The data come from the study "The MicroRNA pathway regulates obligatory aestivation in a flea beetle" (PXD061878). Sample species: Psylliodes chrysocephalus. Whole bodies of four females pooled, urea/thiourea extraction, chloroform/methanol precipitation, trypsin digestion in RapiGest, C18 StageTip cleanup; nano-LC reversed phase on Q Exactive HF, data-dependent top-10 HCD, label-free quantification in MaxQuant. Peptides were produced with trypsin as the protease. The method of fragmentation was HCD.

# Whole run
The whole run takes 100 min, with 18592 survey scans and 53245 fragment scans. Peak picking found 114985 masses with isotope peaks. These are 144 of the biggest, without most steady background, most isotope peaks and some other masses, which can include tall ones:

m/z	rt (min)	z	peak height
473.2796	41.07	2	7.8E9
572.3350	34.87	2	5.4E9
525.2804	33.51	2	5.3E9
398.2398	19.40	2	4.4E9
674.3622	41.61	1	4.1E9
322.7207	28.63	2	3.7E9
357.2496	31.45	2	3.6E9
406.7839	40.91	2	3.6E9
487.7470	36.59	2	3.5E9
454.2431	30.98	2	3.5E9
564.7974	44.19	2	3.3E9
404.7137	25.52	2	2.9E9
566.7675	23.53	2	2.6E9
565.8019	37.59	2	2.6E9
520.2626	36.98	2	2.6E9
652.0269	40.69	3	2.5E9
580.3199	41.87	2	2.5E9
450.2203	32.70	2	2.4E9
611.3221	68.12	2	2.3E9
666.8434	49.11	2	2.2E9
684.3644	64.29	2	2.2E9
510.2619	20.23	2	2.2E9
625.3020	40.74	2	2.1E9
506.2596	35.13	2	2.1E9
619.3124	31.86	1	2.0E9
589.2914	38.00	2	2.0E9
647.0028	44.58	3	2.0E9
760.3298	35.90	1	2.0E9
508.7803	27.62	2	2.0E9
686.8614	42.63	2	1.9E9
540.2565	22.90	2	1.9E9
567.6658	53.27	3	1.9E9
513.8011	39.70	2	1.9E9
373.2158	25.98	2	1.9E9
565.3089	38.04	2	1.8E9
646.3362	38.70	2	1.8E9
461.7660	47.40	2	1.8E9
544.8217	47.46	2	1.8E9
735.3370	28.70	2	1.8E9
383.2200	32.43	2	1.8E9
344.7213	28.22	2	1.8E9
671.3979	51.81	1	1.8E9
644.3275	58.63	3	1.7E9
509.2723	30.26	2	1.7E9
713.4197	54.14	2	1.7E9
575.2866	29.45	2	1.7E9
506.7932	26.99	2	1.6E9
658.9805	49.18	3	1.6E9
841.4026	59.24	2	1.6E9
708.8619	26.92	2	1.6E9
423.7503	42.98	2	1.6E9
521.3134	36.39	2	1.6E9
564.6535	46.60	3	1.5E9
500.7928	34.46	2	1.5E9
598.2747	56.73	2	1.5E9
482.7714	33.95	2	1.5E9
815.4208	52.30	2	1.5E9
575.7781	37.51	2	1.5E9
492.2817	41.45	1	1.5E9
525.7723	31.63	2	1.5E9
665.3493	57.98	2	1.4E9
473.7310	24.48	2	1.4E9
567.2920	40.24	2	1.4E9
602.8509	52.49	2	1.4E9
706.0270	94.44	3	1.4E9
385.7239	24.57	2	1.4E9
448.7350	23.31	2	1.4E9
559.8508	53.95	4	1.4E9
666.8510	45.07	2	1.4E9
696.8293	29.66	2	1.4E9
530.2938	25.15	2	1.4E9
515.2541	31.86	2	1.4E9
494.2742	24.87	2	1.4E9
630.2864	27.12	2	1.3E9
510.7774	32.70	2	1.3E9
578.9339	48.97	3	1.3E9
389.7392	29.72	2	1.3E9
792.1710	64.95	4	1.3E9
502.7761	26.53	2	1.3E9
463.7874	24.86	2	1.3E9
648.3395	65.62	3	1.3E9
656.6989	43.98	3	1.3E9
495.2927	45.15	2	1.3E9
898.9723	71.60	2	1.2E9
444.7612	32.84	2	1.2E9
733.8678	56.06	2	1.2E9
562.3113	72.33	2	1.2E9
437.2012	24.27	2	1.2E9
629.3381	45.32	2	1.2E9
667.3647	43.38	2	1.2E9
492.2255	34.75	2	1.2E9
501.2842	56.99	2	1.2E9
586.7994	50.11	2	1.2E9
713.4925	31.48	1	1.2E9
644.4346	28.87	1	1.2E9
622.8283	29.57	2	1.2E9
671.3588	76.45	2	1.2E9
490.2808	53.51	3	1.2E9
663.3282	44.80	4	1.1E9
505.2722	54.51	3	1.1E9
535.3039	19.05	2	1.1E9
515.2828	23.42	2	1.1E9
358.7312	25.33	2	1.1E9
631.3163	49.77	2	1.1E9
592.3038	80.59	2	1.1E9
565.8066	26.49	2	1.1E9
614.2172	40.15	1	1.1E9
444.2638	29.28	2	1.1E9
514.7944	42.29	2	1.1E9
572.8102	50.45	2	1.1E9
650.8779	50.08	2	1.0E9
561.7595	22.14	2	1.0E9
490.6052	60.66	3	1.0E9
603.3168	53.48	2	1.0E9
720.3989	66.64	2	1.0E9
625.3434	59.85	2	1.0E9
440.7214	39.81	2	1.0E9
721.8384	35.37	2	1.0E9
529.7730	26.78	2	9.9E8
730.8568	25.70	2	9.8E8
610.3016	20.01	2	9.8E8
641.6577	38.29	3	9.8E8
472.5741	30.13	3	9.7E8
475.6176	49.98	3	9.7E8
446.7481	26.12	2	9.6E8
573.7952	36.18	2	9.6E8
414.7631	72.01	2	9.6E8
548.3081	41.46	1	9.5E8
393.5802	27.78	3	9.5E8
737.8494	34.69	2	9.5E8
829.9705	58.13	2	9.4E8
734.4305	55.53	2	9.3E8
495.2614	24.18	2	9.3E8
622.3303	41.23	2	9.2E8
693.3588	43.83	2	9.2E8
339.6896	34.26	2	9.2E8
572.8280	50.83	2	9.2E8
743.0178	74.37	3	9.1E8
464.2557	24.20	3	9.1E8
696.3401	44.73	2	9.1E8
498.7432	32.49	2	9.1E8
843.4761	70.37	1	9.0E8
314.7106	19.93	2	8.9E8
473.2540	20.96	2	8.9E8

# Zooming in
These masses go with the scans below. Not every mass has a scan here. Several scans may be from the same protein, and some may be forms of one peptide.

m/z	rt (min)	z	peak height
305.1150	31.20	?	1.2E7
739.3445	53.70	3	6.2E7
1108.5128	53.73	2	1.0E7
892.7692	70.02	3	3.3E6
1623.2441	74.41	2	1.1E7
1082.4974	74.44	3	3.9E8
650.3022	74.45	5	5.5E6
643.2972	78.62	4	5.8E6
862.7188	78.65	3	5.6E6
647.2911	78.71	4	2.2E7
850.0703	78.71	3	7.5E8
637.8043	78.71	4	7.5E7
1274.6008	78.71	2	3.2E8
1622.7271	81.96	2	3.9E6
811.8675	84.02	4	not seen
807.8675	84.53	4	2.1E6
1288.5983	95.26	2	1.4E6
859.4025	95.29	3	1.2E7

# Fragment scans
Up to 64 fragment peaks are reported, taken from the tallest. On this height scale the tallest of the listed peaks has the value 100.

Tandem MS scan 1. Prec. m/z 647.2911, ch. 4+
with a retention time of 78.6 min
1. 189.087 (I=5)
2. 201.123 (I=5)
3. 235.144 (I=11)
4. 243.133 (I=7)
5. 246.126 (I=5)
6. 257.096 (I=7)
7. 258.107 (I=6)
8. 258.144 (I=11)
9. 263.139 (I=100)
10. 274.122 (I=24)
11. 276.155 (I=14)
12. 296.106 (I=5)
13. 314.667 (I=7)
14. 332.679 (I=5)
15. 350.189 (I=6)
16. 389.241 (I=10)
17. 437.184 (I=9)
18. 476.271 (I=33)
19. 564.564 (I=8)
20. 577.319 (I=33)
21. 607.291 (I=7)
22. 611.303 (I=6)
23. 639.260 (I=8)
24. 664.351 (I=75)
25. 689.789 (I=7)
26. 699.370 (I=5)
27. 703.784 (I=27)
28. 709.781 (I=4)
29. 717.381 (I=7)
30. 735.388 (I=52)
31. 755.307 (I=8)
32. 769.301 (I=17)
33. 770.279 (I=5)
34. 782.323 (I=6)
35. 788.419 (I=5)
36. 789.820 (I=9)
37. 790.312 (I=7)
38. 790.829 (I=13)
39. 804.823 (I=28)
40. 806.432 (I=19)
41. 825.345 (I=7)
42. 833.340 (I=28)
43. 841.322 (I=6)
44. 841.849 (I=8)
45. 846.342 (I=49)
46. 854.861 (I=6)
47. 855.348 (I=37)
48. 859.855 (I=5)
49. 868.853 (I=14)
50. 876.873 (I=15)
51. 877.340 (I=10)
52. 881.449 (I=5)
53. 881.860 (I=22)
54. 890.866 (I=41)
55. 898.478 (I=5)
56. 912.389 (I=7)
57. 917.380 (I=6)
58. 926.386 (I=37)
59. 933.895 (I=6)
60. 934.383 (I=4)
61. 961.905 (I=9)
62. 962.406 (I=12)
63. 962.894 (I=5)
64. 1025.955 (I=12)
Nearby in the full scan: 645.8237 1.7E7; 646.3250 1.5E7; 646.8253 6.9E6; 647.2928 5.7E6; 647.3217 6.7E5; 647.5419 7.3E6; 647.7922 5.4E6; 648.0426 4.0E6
Marked peaks:
  246.126 a2
  258.144 y2-H2O
  274.122 b2
  276.155 y2
  332.679 y6²⁺
  389.241 y3
  437.184 b3
  476.271 y4
  577.319 y5
  607.291 b5
  664.351 y6
  717.381 y7-H2O
  735.388 y7
  788.419 y8-H2O
  806.432 y8
  933.895 y17²⁺
  1025.955 y19²⁺
Best candidate: LC(cam)YVALDFEQEMATAAASTSLEK with a calcium ion in place of two protons (+37.947 Da); the site is not settled
Reliability: 90%
Other candidates: none
From: Actin (PSYICH_LOCUS1990, A0A9P0G364)

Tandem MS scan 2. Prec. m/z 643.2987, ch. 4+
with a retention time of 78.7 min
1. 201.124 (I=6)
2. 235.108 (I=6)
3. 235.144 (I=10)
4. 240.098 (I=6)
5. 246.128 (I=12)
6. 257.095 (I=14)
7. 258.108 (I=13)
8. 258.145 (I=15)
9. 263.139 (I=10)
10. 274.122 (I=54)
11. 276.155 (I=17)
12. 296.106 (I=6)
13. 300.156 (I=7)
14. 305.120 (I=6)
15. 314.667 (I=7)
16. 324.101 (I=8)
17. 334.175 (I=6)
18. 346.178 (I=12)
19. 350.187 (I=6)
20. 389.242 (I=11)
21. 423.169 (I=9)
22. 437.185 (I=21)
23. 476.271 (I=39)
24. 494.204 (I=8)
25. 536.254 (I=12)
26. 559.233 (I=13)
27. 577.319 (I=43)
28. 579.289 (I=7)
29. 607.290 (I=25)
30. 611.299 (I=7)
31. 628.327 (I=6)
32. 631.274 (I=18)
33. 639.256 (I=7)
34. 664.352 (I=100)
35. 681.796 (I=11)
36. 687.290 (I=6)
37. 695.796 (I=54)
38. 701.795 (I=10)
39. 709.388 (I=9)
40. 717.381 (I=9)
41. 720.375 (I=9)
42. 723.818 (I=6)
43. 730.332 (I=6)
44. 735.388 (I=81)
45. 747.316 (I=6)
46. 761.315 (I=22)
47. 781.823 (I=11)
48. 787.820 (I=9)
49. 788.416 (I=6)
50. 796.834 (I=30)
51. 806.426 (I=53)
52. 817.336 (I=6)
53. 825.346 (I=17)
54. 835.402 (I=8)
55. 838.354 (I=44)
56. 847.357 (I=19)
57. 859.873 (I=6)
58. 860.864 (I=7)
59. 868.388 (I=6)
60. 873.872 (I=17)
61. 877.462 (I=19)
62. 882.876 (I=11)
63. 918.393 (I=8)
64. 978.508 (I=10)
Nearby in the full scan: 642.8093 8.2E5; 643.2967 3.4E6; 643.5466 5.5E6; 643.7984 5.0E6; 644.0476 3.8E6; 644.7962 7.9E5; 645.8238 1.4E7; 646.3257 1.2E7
Against scan 1, this peptide measures about 15.97 Da lighter. Recurring here: scan 1's b5, y2, y3, y4, y5, y6, y7 and y8.
Marked peaks:
  201.124 SL internal
  235.144 YV-CO internal
  240.098 QE-H2O internal
  246.128 a2
  258.108 QE internal
  258.145 y2-H2O
  263.139 YV internal
  274.122 b2
  276.155 y2
  296.106 C(cam)Y-CO internal
  300.156 ALD internal
  324.101 C(cam)Y internal
  334.175 YVA internal
  389.242 y3
  423.169 C(cam)YV internal
  437.185 b3
  476.271 y4
  494.204 C(cam)YVA internal
  536.254 b4
  577.319 y5
  607.290 b5
  664.352 y6
  717.381 y7-H2O
  720.375 b6
  735.388 y7
  788.416 y8-H2O
  806.426 y8
  835.402 b7
  868.388 y16²⁺
  877.462 y9
  978.508 y10
Best candidate: LC(cam)YVALDFEQEMATAAASTSLEK plus a sodium ion in place of a proton (+21.982 Da), site not determined
Reliability: 90%
Other candidates: none
From: Actin (PSYICH_LOCUS1990, A0A9P0G364)

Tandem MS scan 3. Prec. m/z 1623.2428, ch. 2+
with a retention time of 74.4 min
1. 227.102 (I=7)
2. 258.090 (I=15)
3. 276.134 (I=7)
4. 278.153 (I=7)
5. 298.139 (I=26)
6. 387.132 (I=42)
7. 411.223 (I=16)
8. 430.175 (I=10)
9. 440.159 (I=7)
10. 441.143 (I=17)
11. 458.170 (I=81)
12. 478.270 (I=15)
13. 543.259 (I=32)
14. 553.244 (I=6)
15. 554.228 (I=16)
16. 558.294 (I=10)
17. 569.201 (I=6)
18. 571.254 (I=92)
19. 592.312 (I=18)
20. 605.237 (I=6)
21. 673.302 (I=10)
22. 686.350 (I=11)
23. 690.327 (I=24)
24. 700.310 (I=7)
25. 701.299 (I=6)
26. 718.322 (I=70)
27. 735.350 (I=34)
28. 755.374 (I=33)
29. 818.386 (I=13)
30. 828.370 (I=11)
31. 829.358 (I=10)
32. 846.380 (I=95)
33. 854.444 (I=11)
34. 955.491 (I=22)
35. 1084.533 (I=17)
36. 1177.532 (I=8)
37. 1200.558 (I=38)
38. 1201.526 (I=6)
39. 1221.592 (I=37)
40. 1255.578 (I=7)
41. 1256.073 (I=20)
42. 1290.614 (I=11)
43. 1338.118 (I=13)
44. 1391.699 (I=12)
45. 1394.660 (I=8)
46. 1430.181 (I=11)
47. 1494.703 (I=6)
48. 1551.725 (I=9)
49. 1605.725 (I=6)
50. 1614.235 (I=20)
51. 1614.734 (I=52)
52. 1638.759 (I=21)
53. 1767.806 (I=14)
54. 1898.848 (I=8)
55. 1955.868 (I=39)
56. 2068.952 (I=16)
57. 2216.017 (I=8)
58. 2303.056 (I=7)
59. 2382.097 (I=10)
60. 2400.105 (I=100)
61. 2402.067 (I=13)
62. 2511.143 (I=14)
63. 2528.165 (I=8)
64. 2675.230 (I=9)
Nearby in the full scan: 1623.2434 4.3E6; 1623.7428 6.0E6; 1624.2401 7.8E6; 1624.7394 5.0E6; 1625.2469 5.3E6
Marked peaks:
  227.102 PE internal
  258.090 b2
  276.134 FQ internal
  278.153 y2
  298.139 PEA internal
  387.132 b3
  411.223 PEAL internal
  430.175 a4
  440.159 b4-H2O
  458.170 b4
  478.270 y4
  543.259 a5
  553.244 b5-H2O
  558.294 PEALF internal
  571.254 b5
  592.312 y5
  686.350 PEALFQ internal
  690.327 a6
  700.310 b6-H2O
  718.322 b6
  755.374 y6
  818.386 a7
  828.370 b7-H2O
  829.358 b7-NH3
  846.380 b7
  854.444 y7
  955.491 y8
  1084.533 y9
  1177.532 b10
  1200.558 y21²⁺
  1221.592 y10
  1255.578 y22-H2O²⁺
  1256.073 y22-NH3²⁺
  1290.614 b11
  1338.118 y23²⁺
  1391.699 y12
  1394.660 y24²⁺
  1430.181 y25²⁺
  1494.703 y26²⁺
  1551.725 y13
  1614.235 precursor-H2O²⁺
  1614.734 precursor-NH3²⁺
  1638.759 y14
  1767.806 y15
  1898.848 y16
  1955.868 y17
  2068.952 y18
  2216.017 y19
  2303.056 y20
  2382.097 y21-H2O
  2400.105 y21
  2511.143 y22-NH3
  2528.165 y22
  2675.230 y23
Best candidate: C(cam)PEALFQPSFLGMESC(cam)GIHETVYNSIMK
Reliability: 99%
Other candidates: none
From: Actin (PSYICH_LOCUS1990, A0A9P0G364)

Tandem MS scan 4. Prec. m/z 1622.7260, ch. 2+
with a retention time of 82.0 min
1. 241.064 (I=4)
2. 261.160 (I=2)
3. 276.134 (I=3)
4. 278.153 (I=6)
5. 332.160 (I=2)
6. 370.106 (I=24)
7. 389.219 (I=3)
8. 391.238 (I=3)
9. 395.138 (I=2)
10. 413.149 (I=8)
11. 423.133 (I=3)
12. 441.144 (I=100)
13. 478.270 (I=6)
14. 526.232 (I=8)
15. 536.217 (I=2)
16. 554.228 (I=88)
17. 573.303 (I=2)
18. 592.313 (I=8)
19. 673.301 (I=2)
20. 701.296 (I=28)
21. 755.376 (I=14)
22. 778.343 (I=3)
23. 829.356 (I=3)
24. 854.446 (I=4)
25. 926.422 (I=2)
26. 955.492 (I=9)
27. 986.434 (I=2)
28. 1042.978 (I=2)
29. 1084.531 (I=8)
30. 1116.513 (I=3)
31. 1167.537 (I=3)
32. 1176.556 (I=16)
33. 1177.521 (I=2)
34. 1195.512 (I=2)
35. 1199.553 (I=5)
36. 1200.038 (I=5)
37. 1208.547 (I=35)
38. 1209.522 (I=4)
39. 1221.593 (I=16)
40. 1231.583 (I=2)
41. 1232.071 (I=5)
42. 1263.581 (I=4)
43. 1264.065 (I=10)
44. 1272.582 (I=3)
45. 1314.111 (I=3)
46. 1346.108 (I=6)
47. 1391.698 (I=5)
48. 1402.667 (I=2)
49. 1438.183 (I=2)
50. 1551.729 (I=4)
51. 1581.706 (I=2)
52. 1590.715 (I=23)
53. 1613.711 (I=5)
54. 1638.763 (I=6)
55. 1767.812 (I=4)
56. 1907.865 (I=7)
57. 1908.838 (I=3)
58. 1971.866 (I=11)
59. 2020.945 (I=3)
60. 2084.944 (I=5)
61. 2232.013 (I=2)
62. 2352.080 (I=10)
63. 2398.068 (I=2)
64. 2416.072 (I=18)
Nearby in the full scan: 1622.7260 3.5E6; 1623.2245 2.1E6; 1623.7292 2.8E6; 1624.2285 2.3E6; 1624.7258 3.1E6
Relative to scan 3, this peptide measures about 1.03 Da lighter. Recurring here: scan 3's y7, y8, y9, y10, y12, y13, y14 and y15.
Marked peaks:
  241.064 b2
  261.160 LF internal
  276.134 FQ internal
  278.153 y2
  332.160 PSF internal
  370.106 b3
  389.219 LFQ internal
  391.238 y3
  413.149 a4
  423.133 b4-H2O
  441.144 b4
  478.270 y4
  526.232 a5
  536.217 b5-H2O
  554.228 b5
  592.313 y5
  673.301 a6
  701.296 b6
  755.376 y6
  829.356 b7
  854.446 y7
  955.492 y8
  986.434 y17²⁺
  1042.978 y18²⁺
  1084.531 y9
  1116.513 y19²⁺
  1176.556 y21-CH4SO²⁺
  1199.553 y21-H2O²⁺
  1200.038 y21-NH3²⁺
  1208.547 y21²⁺
  1221.593 y10
  1263.581 y22-H2O²⁺
  1264.065 y22-NH3²⁺
  1272.582 y22²⁺
  1314.111 y23-CH4SO²⁺
  1346.108 y23²⁺
  1391.698 y12
  1402.667 y24²⁺
  1438.183 y25²⁺
  1551.729 y13
  1613.711 precursor-H2O²⁺
  1638.763 y14
  1767.812 y15
  1907.865 y17-CH4SO
  1971.866 y17
  2020.945 y18-CH4SO
  2084.944 y18
  2232.013 y19
  2398.068 y21-H2O
Best candidate: C(pyrocam)PEALFQPSFLGM(ox)ESC(cam)GIHETVYNSIMK
Reliability: 75%
Other candidates: none
From: Actin (PSYICH_LOCUS1990, A0A9P0G364), if the peptide is right

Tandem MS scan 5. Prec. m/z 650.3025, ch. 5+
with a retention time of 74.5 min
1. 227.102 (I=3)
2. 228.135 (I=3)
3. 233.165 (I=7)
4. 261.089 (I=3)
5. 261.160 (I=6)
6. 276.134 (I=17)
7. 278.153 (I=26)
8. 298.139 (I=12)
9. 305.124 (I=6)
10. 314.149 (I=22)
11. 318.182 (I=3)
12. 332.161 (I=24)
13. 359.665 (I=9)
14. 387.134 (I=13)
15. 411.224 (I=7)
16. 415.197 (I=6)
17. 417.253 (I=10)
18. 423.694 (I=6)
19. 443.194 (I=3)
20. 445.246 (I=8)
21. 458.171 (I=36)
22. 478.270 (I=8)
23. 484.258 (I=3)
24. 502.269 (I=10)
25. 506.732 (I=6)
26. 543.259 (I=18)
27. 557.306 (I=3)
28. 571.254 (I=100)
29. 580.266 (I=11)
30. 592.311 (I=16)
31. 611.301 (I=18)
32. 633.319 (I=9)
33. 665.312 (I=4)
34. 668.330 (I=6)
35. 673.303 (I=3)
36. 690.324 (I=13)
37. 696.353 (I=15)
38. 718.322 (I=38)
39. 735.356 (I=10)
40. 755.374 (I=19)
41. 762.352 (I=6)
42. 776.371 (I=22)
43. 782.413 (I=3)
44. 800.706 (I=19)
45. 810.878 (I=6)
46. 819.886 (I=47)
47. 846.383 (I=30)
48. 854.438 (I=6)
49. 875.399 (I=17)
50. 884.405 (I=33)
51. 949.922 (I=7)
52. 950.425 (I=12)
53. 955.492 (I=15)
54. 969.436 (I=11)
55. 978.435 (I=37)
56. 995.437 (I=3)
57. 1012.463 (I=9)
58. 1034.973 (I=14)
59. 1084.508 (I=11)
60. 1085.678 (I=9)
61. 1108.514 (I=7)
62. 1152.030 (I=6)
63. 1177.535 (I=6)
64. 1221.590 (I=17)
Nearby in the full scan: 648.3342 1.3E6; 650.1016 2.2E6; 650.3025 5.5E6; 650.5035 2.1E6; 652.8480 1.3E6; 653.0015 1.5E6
Marked peaks:
  227.102 PE internal
  233.165 LF-CO internal
  261.089 ME internal
  261.160 LF internal
  276.134 FQ internal
  278.153 y2
  298.139 PEA internal
  314.149 PSF-H2O internal
  318.182 FLG internal
  332.161 PSF internal
  387.134 b3
  411.224 PEAL internal
  445.246 PSFL internal
  458.171 b4
  478.270 y4
  502.269 PSFLG internal
  543.259 a5
  571.254 b5
  592.311 y5
  611.301 y10²⁺
  690.324 y18³⁺
  696.353 y12²⁺
  718.322 b6
  755.374 y6
  776.371 y13²⁺
  800.706 y21³⁺
  810.878 y14-H2O²⁺
  819.886 y14²⁺
  846.383 b7
  854.438 y7
  875.399 y15-H2O²⁺
  884.405 y15²⁺
  949.922 y16²⁺
  950.425 y16²⁺ iso1
  955.492 y8
  969.436 y17-H2O²⁺
  978.435 y17²⁺
  1012.463 b9-H2O
  1034.973 y18²⁺
  1108.514 y19²⁺
  1152.030 y20²⁺
  1177.535 b10
  1221.590 y10
Best candidate: C(cam)PEALFQPSFLGMESC(cam)GIHETVYNSIMK at M+2
Reliability: 99%
Other candidates: none
From: Actin (PSYICH_LOCUS1990, A0A9P0G364)

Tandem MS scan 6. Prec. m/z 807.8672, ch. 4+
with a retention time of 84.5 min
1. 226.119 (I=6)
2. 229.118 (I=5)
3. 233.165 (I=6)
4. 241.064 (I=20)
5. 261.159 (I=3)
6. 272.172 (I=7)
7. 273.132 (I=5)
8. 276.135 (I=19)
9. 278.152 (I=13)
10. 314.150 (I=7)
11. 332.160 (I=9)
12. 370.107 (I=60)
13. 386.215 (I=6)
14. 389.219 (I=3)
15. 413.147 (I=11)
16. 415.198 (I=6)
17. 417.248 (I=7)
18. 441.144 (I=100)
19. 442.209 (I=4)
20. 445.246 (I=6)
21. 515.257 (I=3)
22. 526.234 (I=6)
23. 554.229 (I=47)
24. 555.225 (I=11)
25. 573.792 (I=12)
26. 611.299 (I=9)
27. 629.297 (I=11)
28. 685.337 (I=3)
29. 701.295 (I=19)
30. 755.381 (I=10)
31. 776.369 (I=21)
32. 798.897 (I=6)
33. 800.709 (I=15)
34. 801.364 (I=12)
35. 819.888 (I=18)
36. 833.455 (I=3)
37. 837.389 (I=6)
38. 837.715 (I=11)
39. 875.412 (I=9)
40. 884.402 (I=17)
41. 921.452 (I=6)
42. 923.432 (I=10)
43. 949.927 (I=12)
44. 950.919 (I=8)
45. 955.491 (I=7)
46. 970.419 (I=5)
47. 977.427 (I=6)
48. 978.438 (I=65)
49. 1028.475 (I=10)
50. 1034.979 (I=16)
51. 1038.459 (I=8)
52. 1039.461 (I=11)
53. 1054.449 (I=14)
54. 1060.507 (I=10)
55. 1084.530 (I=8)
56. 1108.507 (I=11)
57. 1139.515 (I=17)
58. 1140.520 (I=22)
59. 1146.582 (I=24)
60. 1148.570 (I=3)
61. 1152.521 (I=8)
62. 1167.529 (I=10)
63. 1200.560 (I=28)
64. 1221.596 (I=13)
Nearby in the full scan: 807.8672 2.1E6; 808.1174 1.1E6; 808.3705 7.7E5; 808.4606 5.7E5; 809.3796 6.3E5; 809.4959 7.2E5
Against scan 3, this peptide measures about 17.03 Da lighter. The peaks in common include scan 3's y2, y6, y8, y9, y10 and y21²⁺. Shifted by that mass: scan 3's b2 to 241.064, b3 to 370.107, b4 to 441.144, b5 to 554.229, b6 to 701.295.
Marked peaks:
  226.119 QP internal
  233.165 LF-CO internal
  241.064 b2
  261.159 LF internal
  276.135 FQ internal
  278.152 y2
  314.150 PSF-H2O internal
  332.160 PSF internal
  370.107 b3
  389.219 LFQ internal
  413.147 a4
  441.144 b4
  445.246 PSFL internal
  526.234 a5
  554.229 b5
  611.299 y10²⁺
  701.295 b6
  755.381 y6
  776.369 y13²⁺
  800.709 y21³⁺
  819.888 y14²⁺
  875.412 y15-H2O²⁺
  884.402 y15²⁺
  949.927 y16²⁺
  955.491 y8
  978.438 y17²⁺
  1034.979 y18²⁺
  1084.530 y9
  1108.507 y19²⁺
  1200.560 y21²⁺
  1221.596 y10
Best candidate: C(pyrocam)PEALFQPSFLGMESC(cam)GIHETVYNSIMK
Reliability: 75%
Other candidates: none
From: Actin (PSYICH_LOCUS1990, A0A9P0G364), if the peptide is right

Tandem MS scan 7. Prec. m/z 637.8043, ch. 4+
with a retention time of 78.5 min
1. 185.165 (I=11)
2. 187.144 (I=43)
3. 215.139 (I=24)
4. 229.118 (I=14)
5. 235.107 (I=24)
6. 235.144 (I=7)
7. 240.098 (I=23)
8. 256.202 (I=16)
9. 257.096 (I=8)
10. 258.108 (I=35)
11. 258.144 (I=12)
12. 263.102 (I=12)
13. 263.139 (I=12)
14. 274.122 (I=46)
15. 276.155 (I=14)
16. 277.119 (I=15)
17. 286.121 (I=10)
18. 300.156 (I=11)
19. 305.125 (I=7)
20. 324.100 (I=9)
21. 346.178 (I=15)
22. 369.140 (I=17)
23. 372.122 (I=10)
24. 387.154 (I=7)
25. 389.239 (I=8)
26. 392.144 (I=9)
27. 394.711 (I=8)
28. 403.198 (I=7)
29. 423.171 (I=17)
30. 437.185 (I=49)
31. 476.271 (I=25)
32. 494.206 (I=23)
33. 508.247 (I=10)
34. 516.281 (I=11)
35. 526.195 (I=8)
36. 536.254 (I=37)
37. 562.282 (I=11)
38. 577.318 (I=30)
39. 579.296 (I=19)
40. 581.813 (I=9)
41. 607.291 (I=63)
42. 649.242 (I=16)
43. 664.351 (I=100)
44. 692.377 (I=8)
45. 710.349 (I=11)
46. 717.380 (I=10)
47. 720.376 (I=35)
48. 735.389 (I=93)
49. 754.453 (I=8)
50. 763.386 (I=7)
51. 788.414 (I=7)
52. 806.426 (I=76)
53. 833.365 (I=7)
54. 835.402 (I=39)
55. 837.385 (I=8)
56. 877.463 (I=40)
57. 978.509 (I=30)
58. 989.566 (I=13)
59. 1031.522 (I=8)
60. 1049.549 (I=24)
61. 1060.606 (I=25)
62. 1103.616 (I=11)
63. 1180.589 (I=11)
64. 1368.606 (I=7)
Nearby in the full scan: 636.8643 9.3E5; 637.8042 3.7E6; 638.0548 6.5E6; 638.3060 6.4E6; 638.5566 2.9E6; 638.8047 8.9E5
Against scan 2, this peptide measures about 21.98 Da lighter. The peaks in common include that scan's y3, y4, y5, y6, y7, y8, y9 and y10.
Marked peaks:
  229.118 LD internal
  235.107 DF-CO internal
  235.144 YV-CO internal
  240.098 EQ-H2O internal
  258.108 EQ internal
  258.144 y2-H2O
  263.102 DF internal
  263.139 YV internal
  274.122 b2
  276.155 y2
  277.119 FE internal
  300.156 ALD internal
  324.100 C(cam)Y internal
  369.140 EQE-H2O internal
  387.154 EQE internal
  389.239 y3
  392.144 DFE internal
  394.711 y8-H2O²⁺
  423.171 C(cam)YV internal
  437.185 b3
  476.271 y4
  494.206 C(cam)YVA internal
  536.254 b4
  577.318 y5
  579.296 a5
  607.291 b5
  664.351 y6
  692.377 a6
  710.349 y14-H2O²⁺
  717.380 y7-H2O
  720.376 b6
  735.389 y7
  788.414 y8-H2O
  806.426 y8
  835.402 b7
  877.463 y9
  978.509 y10
  1049.549 y11
  1180.589 y12
  1368.606 b11
Best candidate: LC(cam)YVALDFEQEMATAAASTSLEK
Reliability: 99%
Other candidates: none
From: Actin (PSYICH_LOCUS1990, A0A9P0G364)

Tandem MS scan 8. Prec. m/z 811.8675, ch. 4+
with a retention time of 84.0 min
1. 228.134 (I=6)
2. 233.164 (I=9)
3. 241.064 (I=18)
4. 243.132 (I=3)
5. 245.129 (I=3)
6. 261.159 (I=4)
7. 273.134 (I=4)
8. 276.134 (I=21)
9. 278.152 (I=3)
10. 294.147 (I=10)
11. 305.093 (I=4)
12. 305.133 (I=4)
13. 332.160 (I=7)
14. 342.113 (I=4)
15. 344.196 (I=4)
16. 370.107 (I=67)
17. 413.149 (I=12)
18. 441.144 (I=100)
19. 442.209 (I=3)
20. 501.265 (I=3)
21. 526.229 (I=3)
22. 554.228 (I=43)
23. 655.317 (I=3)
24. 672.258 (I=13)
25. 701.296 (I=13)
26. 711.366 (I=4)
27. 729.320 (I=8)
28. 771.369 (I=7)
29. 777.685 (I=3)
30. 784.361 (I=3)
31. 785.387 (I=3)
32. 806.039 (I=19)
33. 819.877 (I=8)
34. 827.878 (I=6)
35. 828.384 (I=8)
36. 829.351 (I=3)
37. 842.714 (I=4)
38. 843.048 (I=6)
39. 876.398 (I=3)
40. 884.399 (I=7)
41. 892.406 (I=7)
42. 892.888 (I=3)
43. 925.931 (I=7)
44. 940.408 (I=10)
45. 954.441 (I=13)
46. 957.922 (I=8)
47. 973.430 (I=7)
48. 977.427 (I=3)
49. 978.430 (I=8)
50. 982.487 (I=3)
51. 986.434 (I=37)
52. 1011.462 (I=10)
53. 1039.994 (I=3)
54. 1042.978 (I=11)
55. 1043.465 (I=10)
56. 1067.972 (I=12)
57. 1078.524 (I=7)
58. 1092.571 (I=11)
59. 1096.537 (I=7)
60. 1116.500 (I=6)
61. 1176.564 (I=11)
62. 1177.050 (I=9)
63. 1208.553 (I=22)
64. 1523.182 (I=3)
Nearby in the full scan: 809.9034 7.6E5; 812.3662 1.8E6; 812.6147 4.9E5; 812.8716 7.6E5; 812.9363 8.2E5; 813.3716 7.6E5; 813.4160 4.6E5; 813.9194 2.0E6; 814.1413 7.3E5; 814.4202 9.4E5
Marked peaks:
  233.164 LF-CO internal
  241.064 b2
  261.159 LF internal
  276.134 FQ internal
  294.147 y2
  305.093 SC(cam)G internal
  332.160 PSF internal
  342.113 a3
  370.107 b3
  413.149 a4
  441.144 b4
  526.229 a5
  554.228 b5
  701.296 b6
  771.369 y6
  784.361 y13²⁺
  806.039 y21³⁺
  827.878 y14²⁺
  828.384 y14²⁺ iso1
  829.351 b7
  892.406 y15²⁺
  925.931 y16-CH4SO²⁺
  954.441 y17-CH4SO²⁺
  957.922 y16²⁺
  977.427 y17-H2O²⁺
  986.434 y17²⁺
  1042.978 y18²⁺
  1116.500 y19²⁺
  1208.553 y21²⁺
Best candidate: C(pyrocam)PEALFQPSFLGMESC(cam)GIHETVYNSIM(ox)K
Reliability: 75%
Other candidates: none
From: Actin (PSYICH_LOCUS1990, A0A9P0G364), if the peptide is right

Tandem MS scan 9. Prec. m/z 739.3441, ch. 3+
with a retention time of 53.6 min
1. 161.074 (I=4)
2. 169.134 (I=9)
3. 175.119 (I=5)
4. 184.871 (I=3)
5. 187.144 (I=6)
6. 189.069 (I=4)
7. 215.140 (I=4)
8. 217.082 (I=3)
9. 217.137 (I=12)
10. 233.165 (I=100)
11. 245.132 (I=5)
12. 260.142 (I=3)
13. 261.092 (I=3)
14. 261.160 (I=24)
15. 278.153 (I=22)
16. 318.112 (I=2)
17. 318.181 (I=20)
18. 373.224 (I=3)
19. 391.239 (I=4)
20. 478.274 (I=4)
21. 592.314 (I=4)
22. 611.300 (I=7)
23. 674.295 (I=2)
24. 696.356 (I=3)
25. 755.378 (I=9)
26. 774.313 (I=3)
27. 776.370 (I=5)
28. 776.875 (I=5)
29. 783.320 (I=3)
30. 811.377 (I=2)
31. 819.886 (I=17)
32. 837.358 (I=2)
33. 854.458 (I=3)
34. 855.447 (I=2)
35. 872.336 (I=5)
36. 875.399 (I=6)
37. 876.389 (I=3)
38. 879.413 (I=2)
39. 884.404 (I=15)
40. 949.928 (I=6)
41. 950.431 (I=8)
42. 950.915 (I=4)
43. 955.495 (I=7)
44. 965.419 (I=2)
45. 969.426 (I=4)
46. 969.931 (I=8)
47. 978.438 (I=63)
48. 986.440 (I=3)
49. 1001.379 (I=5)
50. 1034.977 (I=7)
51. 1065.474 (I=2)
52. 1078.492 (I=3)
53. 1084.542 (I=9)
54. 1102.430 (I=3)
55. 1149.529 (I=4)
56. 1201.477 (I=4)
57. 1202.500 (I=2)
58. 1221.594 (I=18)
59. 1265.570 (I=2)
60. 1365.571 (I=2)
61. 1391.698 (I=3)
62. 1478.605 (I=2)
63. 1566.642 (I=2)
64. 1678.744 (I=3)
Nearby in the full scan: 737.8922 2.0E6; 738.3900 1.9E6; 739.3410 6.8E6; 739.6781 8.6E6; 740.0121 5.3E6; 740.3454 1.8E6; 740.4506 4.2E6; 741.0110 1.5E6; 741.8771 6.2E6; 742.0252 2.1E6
Relative to scan 3, the neutral mass is about 1029.46 Da lighter. Shared peaks include that scan's y4, y5, y6, y7, y8, y9, y10 and y12. Shifted by that mass: scan 3's b11 to 261.160 (b2 here).
Marked peaks:
  161.074 GM-CO internal
  189.069 GM internal
  217.082 ES internal
  217.137 IM-CO internal
  233.165 a2
  245.132 IM internal
  260.142 y2-H2O
  261.092 ME internal
  261.160 b2
  278.153 y2
  318.112 GME internal
  318.181 b3
  391.239 y3
  478.274 y4
  592.314 y5
  611.300 y10²⁺
  696.356 y12²⁺
  755.378 y6
  776.370 y13²⁺
  776.875 y13²⁺ iso1
  811.377 y14-NH3²⁺
  819.886 y14²⁺
  854.458 y7
  875.399 y15-H2O²⁺
  884.404 y15²⁺
  949.928 y16²⁺
  950.431 y16²⁺ iso1
  955.495 y8
  969.426 y17-H2O²⁺
  969.931 b17²⁺
  978.438 y17²⁺
  1034.977 y18²⁺
  1084.542 y9
  1221.594 y10
  1391.698 y12
Best candidate: FLGMESC(cam)GIHETVYNSIMK
Reliability: 99%
Other candidates: none
From: Actin (PSYICH_LOCUS1990, A0A9P0G364)

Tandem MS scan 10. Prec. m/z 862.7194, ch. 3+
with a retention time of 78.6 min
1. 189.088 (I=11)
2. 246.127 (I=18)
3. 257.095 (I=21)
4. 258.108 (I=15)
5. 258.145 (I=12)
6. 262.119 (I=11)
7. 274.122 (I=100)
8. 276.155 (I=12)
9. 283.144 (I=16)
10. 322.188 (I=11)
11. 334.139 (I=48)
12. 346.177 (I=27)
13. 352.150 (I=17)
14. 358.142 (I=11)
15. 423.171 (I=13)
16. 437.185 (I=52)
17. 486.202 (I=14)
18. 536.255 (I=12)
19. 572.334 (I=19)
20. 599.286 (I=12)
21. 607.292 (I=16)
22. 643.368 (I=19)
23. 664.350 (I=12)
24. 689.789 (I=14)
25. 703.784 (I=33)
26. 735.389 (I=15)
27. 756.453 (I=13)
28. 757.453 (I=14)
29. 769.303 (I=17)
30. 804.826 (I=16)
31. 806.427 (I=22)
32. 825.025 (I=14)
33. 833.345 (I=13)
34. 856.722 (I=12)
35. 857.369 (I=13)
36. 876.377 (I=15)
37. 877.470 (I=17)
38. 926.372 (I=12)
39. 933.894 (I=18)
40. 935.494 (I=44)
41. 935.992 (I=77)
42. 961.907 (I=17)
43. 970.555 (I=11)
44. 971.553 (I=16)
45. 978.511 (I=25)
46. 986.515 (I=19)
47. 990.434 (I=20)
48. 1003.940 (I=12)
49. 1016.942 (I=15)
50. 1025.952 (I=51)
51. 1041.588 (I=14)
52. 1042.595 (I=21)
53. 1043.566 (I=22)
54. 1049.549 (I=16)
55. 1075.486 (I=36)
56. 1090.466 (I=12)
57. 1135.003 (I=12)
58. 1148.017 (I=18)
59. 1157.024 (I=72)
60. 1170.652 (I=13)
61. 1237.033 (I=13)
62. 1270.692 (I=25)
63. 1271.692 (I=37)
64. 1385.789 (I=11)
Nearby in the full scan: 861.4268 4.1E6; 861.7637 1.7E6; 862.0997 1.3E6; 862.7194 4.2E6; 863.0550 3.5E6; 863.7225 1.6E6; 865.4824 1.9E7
The same neutral mass as scan 1, in a different charge state and at about the same time. A modification may sit on another residue here, which would move the fragments between the two sites. The peaks in common include that scan's b3, b5, y2, y6, y7, y8, y17²⁺ and y19²⁺.
Marked peaks:
  189.088 ST internal
  246.127 a2
  258.108 QE internal
  258.145 y2-H2O
  274.122 b2
  276.155 y2
  423.171 C(cam)YV internal
  437.185 b3
  536.255 b4
  607.292 b5
  664.350 y6
  735.389 y7
  806.427 y8
  825.025 y22³⁺
  856.722 precursor-H2O³⁺
  876.377 y16²⁺
  877.470 y9
  933.894 y17²⁺
  978.511 y10
  990.434 y18²⁺
  1016.942 y19-H2O²⁺
  1025.952 y19²⁺
  1049.549 y11
  1075.486 y20²⁺
  1148.017 y21-H2O²⁺
  1157.024 y21²⁺
  1237.033 y22²⁺
Best candidate: LC(cam)YVALDFEQEMATAAASTSLEK, carrying a calcium ion in place of two protons (+37.947 Da) at an undetermined site
Reliability: 90%
Other candidates: none
From: Actin (PSYICH_LOCUS1990, A0A9P0G364)

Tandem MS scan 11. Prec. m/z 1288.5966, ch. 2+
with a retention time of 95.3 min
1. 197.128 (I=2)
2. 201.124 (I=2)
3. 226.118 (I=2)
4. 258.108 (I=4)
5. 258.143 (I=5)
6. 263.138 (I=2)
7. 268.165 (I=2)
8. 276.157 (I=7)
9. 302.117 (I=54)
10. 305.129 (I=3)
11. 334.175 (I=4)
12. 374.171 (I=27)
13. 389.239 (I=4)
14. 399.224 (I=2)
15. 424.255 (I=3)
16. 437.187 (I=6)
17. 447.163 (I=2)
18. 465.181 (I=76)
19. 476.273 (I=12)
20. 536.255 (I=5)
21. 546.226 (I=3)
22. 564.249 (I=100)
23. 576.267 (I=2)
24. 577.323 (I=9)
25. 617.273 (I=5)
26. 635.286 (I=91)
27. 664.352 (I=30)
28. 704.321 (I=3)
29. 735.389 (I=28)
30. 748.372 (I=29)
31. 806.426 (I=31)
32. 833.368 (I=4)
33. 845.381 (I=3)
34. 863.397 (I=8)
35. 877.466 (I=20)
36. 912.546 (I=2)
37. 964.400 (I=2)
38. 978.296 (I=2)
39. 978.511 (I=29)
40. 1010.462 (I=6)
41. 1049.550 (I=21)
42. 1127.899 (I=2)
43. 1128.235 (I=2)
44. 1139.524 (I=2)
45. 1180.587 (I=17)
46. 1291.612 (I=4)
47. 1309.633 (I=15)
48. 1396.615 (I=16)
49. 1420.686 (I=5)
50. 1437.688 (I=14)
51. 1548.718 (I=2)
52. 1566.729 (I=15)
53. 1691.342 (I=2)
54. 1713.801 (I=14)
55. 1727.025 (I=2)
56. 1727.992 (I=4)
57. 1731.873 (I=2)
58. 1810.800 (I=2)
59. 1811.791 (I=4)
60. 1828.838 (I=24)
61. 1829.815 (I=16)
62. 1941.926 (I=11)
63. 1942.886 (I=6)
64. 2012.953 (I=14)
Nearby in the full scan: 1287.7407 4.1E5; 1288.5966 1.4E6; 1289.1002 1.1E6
Relative to scan 7, the neutral mass is about 27.99 Da heavier. The peaks in common include that scan's y5, y6, y7, y8, y9, y10, y11 and y12. Moved by the same mass: scan 7's b2 to 302.117, b3 to 465.181, b4 to 564.249, b5 to 635.286, b6 to 748.372.
Marked peaks:
  201.124 SL internal
  258.108 EQ internal
  258.143 y2-H2O
  263.138 YV internal
  276.157 y2
  302.117 b2
  334.175 YVA internal
  389.239 y3
  399.224 VALD internal
  437.187 a3
  465.181 b3
  476.273 y4
  536.255 a4
  564.249 b4
  577.323 y5
  617.273 b5-H2O
  635.286 b5
  664.352 y6
  735.389 y7
  748.372 b6
  806.426 y8
  845.381 b7-H2O
  863.397 b7
  877.466 y9
  978.511 y10
  1010.462 b8
  1049.550 y11
  1180.587 y12
  1291.612 y13-H2O
  1309.633 y13
  1396.615 b11
  1437.688 y14
  1548.718 y15-H2O
  1566.729 y15
  1713.801 y16
  1810.800 y17-H2O
  1811.791 y17-NH3
  1828.838 y17
  1941.926 y18
  2012.953 y19
Best candidate: (fo)-LC(cam)YVALDFEQEMATAAASTSLEK
Reliability: 90%
Other candidates: none
From: Actin (PSYICH_LOCUS1990, A0A9P0G364)

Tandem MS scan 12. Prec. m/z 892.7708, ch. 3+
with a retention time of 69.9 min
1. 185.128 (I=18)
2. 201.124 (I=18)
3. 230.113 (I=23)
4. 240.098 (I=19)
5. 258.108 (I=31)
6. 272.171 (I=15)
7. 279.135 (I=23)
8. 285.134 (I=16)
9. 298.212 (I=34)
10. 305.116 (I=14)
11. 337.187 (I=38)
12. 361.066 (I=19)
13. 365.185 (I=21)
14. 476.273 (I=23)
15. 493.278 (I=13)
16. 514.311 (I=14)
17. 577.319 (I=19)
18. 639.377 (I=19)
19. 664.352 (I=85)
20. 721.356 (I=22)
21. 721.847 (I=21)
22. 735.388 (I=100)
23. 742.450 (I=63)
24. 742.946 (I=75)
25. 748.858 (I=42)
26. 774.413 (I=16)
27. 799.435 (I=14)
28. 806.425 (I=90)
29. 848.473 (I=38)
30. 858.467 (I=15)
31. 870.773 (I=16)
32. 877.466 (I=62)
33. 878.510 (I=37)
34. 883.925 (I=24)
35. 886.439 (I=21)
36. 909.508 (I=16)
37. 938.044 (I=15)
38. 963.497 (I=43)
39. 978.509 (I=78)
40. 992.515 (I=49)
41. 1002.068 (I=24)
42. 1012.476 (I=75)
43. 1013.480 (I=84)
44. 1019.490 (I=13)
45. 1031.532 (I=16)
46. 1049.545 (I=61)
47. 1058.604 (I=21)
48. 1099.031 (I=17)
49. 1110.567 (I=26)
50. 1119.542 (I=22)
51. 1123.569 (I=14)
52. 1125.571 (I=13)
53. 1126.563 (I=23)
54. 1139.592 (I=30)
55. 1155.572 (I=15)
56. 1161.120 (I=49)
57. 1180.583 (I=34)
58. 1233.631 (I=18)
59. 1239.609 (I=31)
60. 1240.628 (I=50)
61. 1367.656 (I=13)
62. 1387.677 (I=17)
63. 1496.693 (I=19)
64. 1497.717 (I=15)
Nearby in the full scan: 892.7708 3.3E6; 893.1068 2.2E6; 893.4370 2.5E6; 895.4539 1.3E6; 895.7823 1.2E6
Against scan 7, this peptide measures about 128.10 Da heavier. Recurring here: that scan's y4, y5, y8, y9, y10, y11 and y12. Shifted by that mass: scan 7's b4 to 664.352 (b5 here), b5 to 735.388 (b6 here), b6 to 848.473 (b7 here), b7 to 963.497 (b8 here), b11 to 1496.693 (b12 here).
Marked peaks:
  230.113 AAS internal
  476.273 y4
  577.319 y5
  664.352 b5
  735.388 b6
  748.858 b12²⁺
  806.425 y8
  848.473 b7
  877.466 y9
  963.497 b8
  978.509 y10
  1031.532 y11-H2O
  1049.545 y11
  1110.567 b9
  1180.583 y12
  1239.609 b10
  1367.656 b11
  1496.693 b12
Best candidate: KLC(cam)YVALDFEQEMATAAASTSLEK
Reliability: 99%
Other candidates: none
From: Actin (PSYICH_LOCUS1990, A0A9P0G364)

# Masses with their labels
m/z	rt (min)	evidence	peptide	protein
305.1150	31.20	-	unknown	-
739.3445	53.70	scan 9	FLGMESC(cam)GIHETVYNSIMK	Actin (A0A9P0G364)
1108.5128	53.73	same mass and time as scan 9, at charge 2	FLGMESC(cam)GIHETVYNSIMK	Actin (A0A9P0G364)
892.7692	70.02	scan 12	KLC(cam)YVALDFEQEMATAAASTSLEK	Actin (A0A9P0G364)
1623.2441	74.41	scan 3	C(cam)PEALFQPSFLGMESC(cam)GIHETVYNSIMK	Actin (A0A9P0G364)
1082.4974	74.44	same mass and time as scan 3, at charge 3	C(cam)PEALFQPSFLGMESC(cam)GIHETVYNSIMK	Actin (A0A9P0G364)
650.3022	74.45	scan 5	C(cam)PEALFQPSFLGMESC(cam)GIHETVYNSIMK at M+2	Actin (A0A9P0G364)
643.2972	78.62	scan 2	LC(cam)YVALDFEQEMATAAASTSLEK + a sodium ion in place of a proton (+21.982 Da) (site open)	Actin (A0A9P0G364)
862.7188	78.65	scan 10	LC(cam)YVALDFEQEMATAAASTSLEK and a calcium ion in place of two protons (+37.947 Da), position not fixed by the fragments	Actin (A0A9P0G364)
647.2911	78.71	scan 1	LC(cam)YVALDFEQEMATAAASTSLEK with a calcium ion in place of two protons (+37.947 Da) (unlocalised)	Actin (A0A9P0G364)
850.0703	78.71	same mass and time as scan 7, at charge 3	LC(cam)YVALDFEQEMATAAASTSLEK	Actin (A0A9P0G364)
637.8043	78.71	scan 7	LC(cam)YVALDFEQEMATAAASTSLEK	Actin (A0A9P0G364)
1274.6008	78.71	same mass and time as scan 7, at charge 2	LC(cam)YVALDFEQEMATAAASTSLEK	Actin (A0A9P0G364)
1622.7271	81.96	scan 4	C(pyrocam)PEALFQPSFLGM(ox)ESC(cam)GIHETVYNSIMK (uncertain)	Actin (A0A9P0G364), if the peptide is right
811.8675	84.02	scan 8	C(pyrocam)PEALFQPSFLGMESC(cam)GIHETVYNSIM(ox)K (uncertain)	Actin (A0A9P0G364), if the peptide is right
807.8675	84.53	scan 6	C(pyrocam)PEALFQPSFLGMESC(cam)GIHETVYNSIMK (uncertain)	Actin (A0A9P0G364), if the peptide is right
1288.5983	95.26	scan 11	(fo)-LC(cam)YVALDFEQEMATAAASTSLEK	Actin (A0A9P0G364)
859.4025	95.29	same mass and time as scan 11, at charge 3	(fo)-LC(cam)YVALDFEQEMATAAASTSLEK	Actin (A0A9P0G364)

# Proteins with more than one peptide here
- Scans 1, 2, 3, 5, 7, 9, 10, 11 and 12: 4 peptides of Actin (PSYICH_LOCUS1990, A0A9P0G364). These scans cover residues 216-239 and 258-285 of its 376 residues. Scans 4, 6 and 8 may belong here too.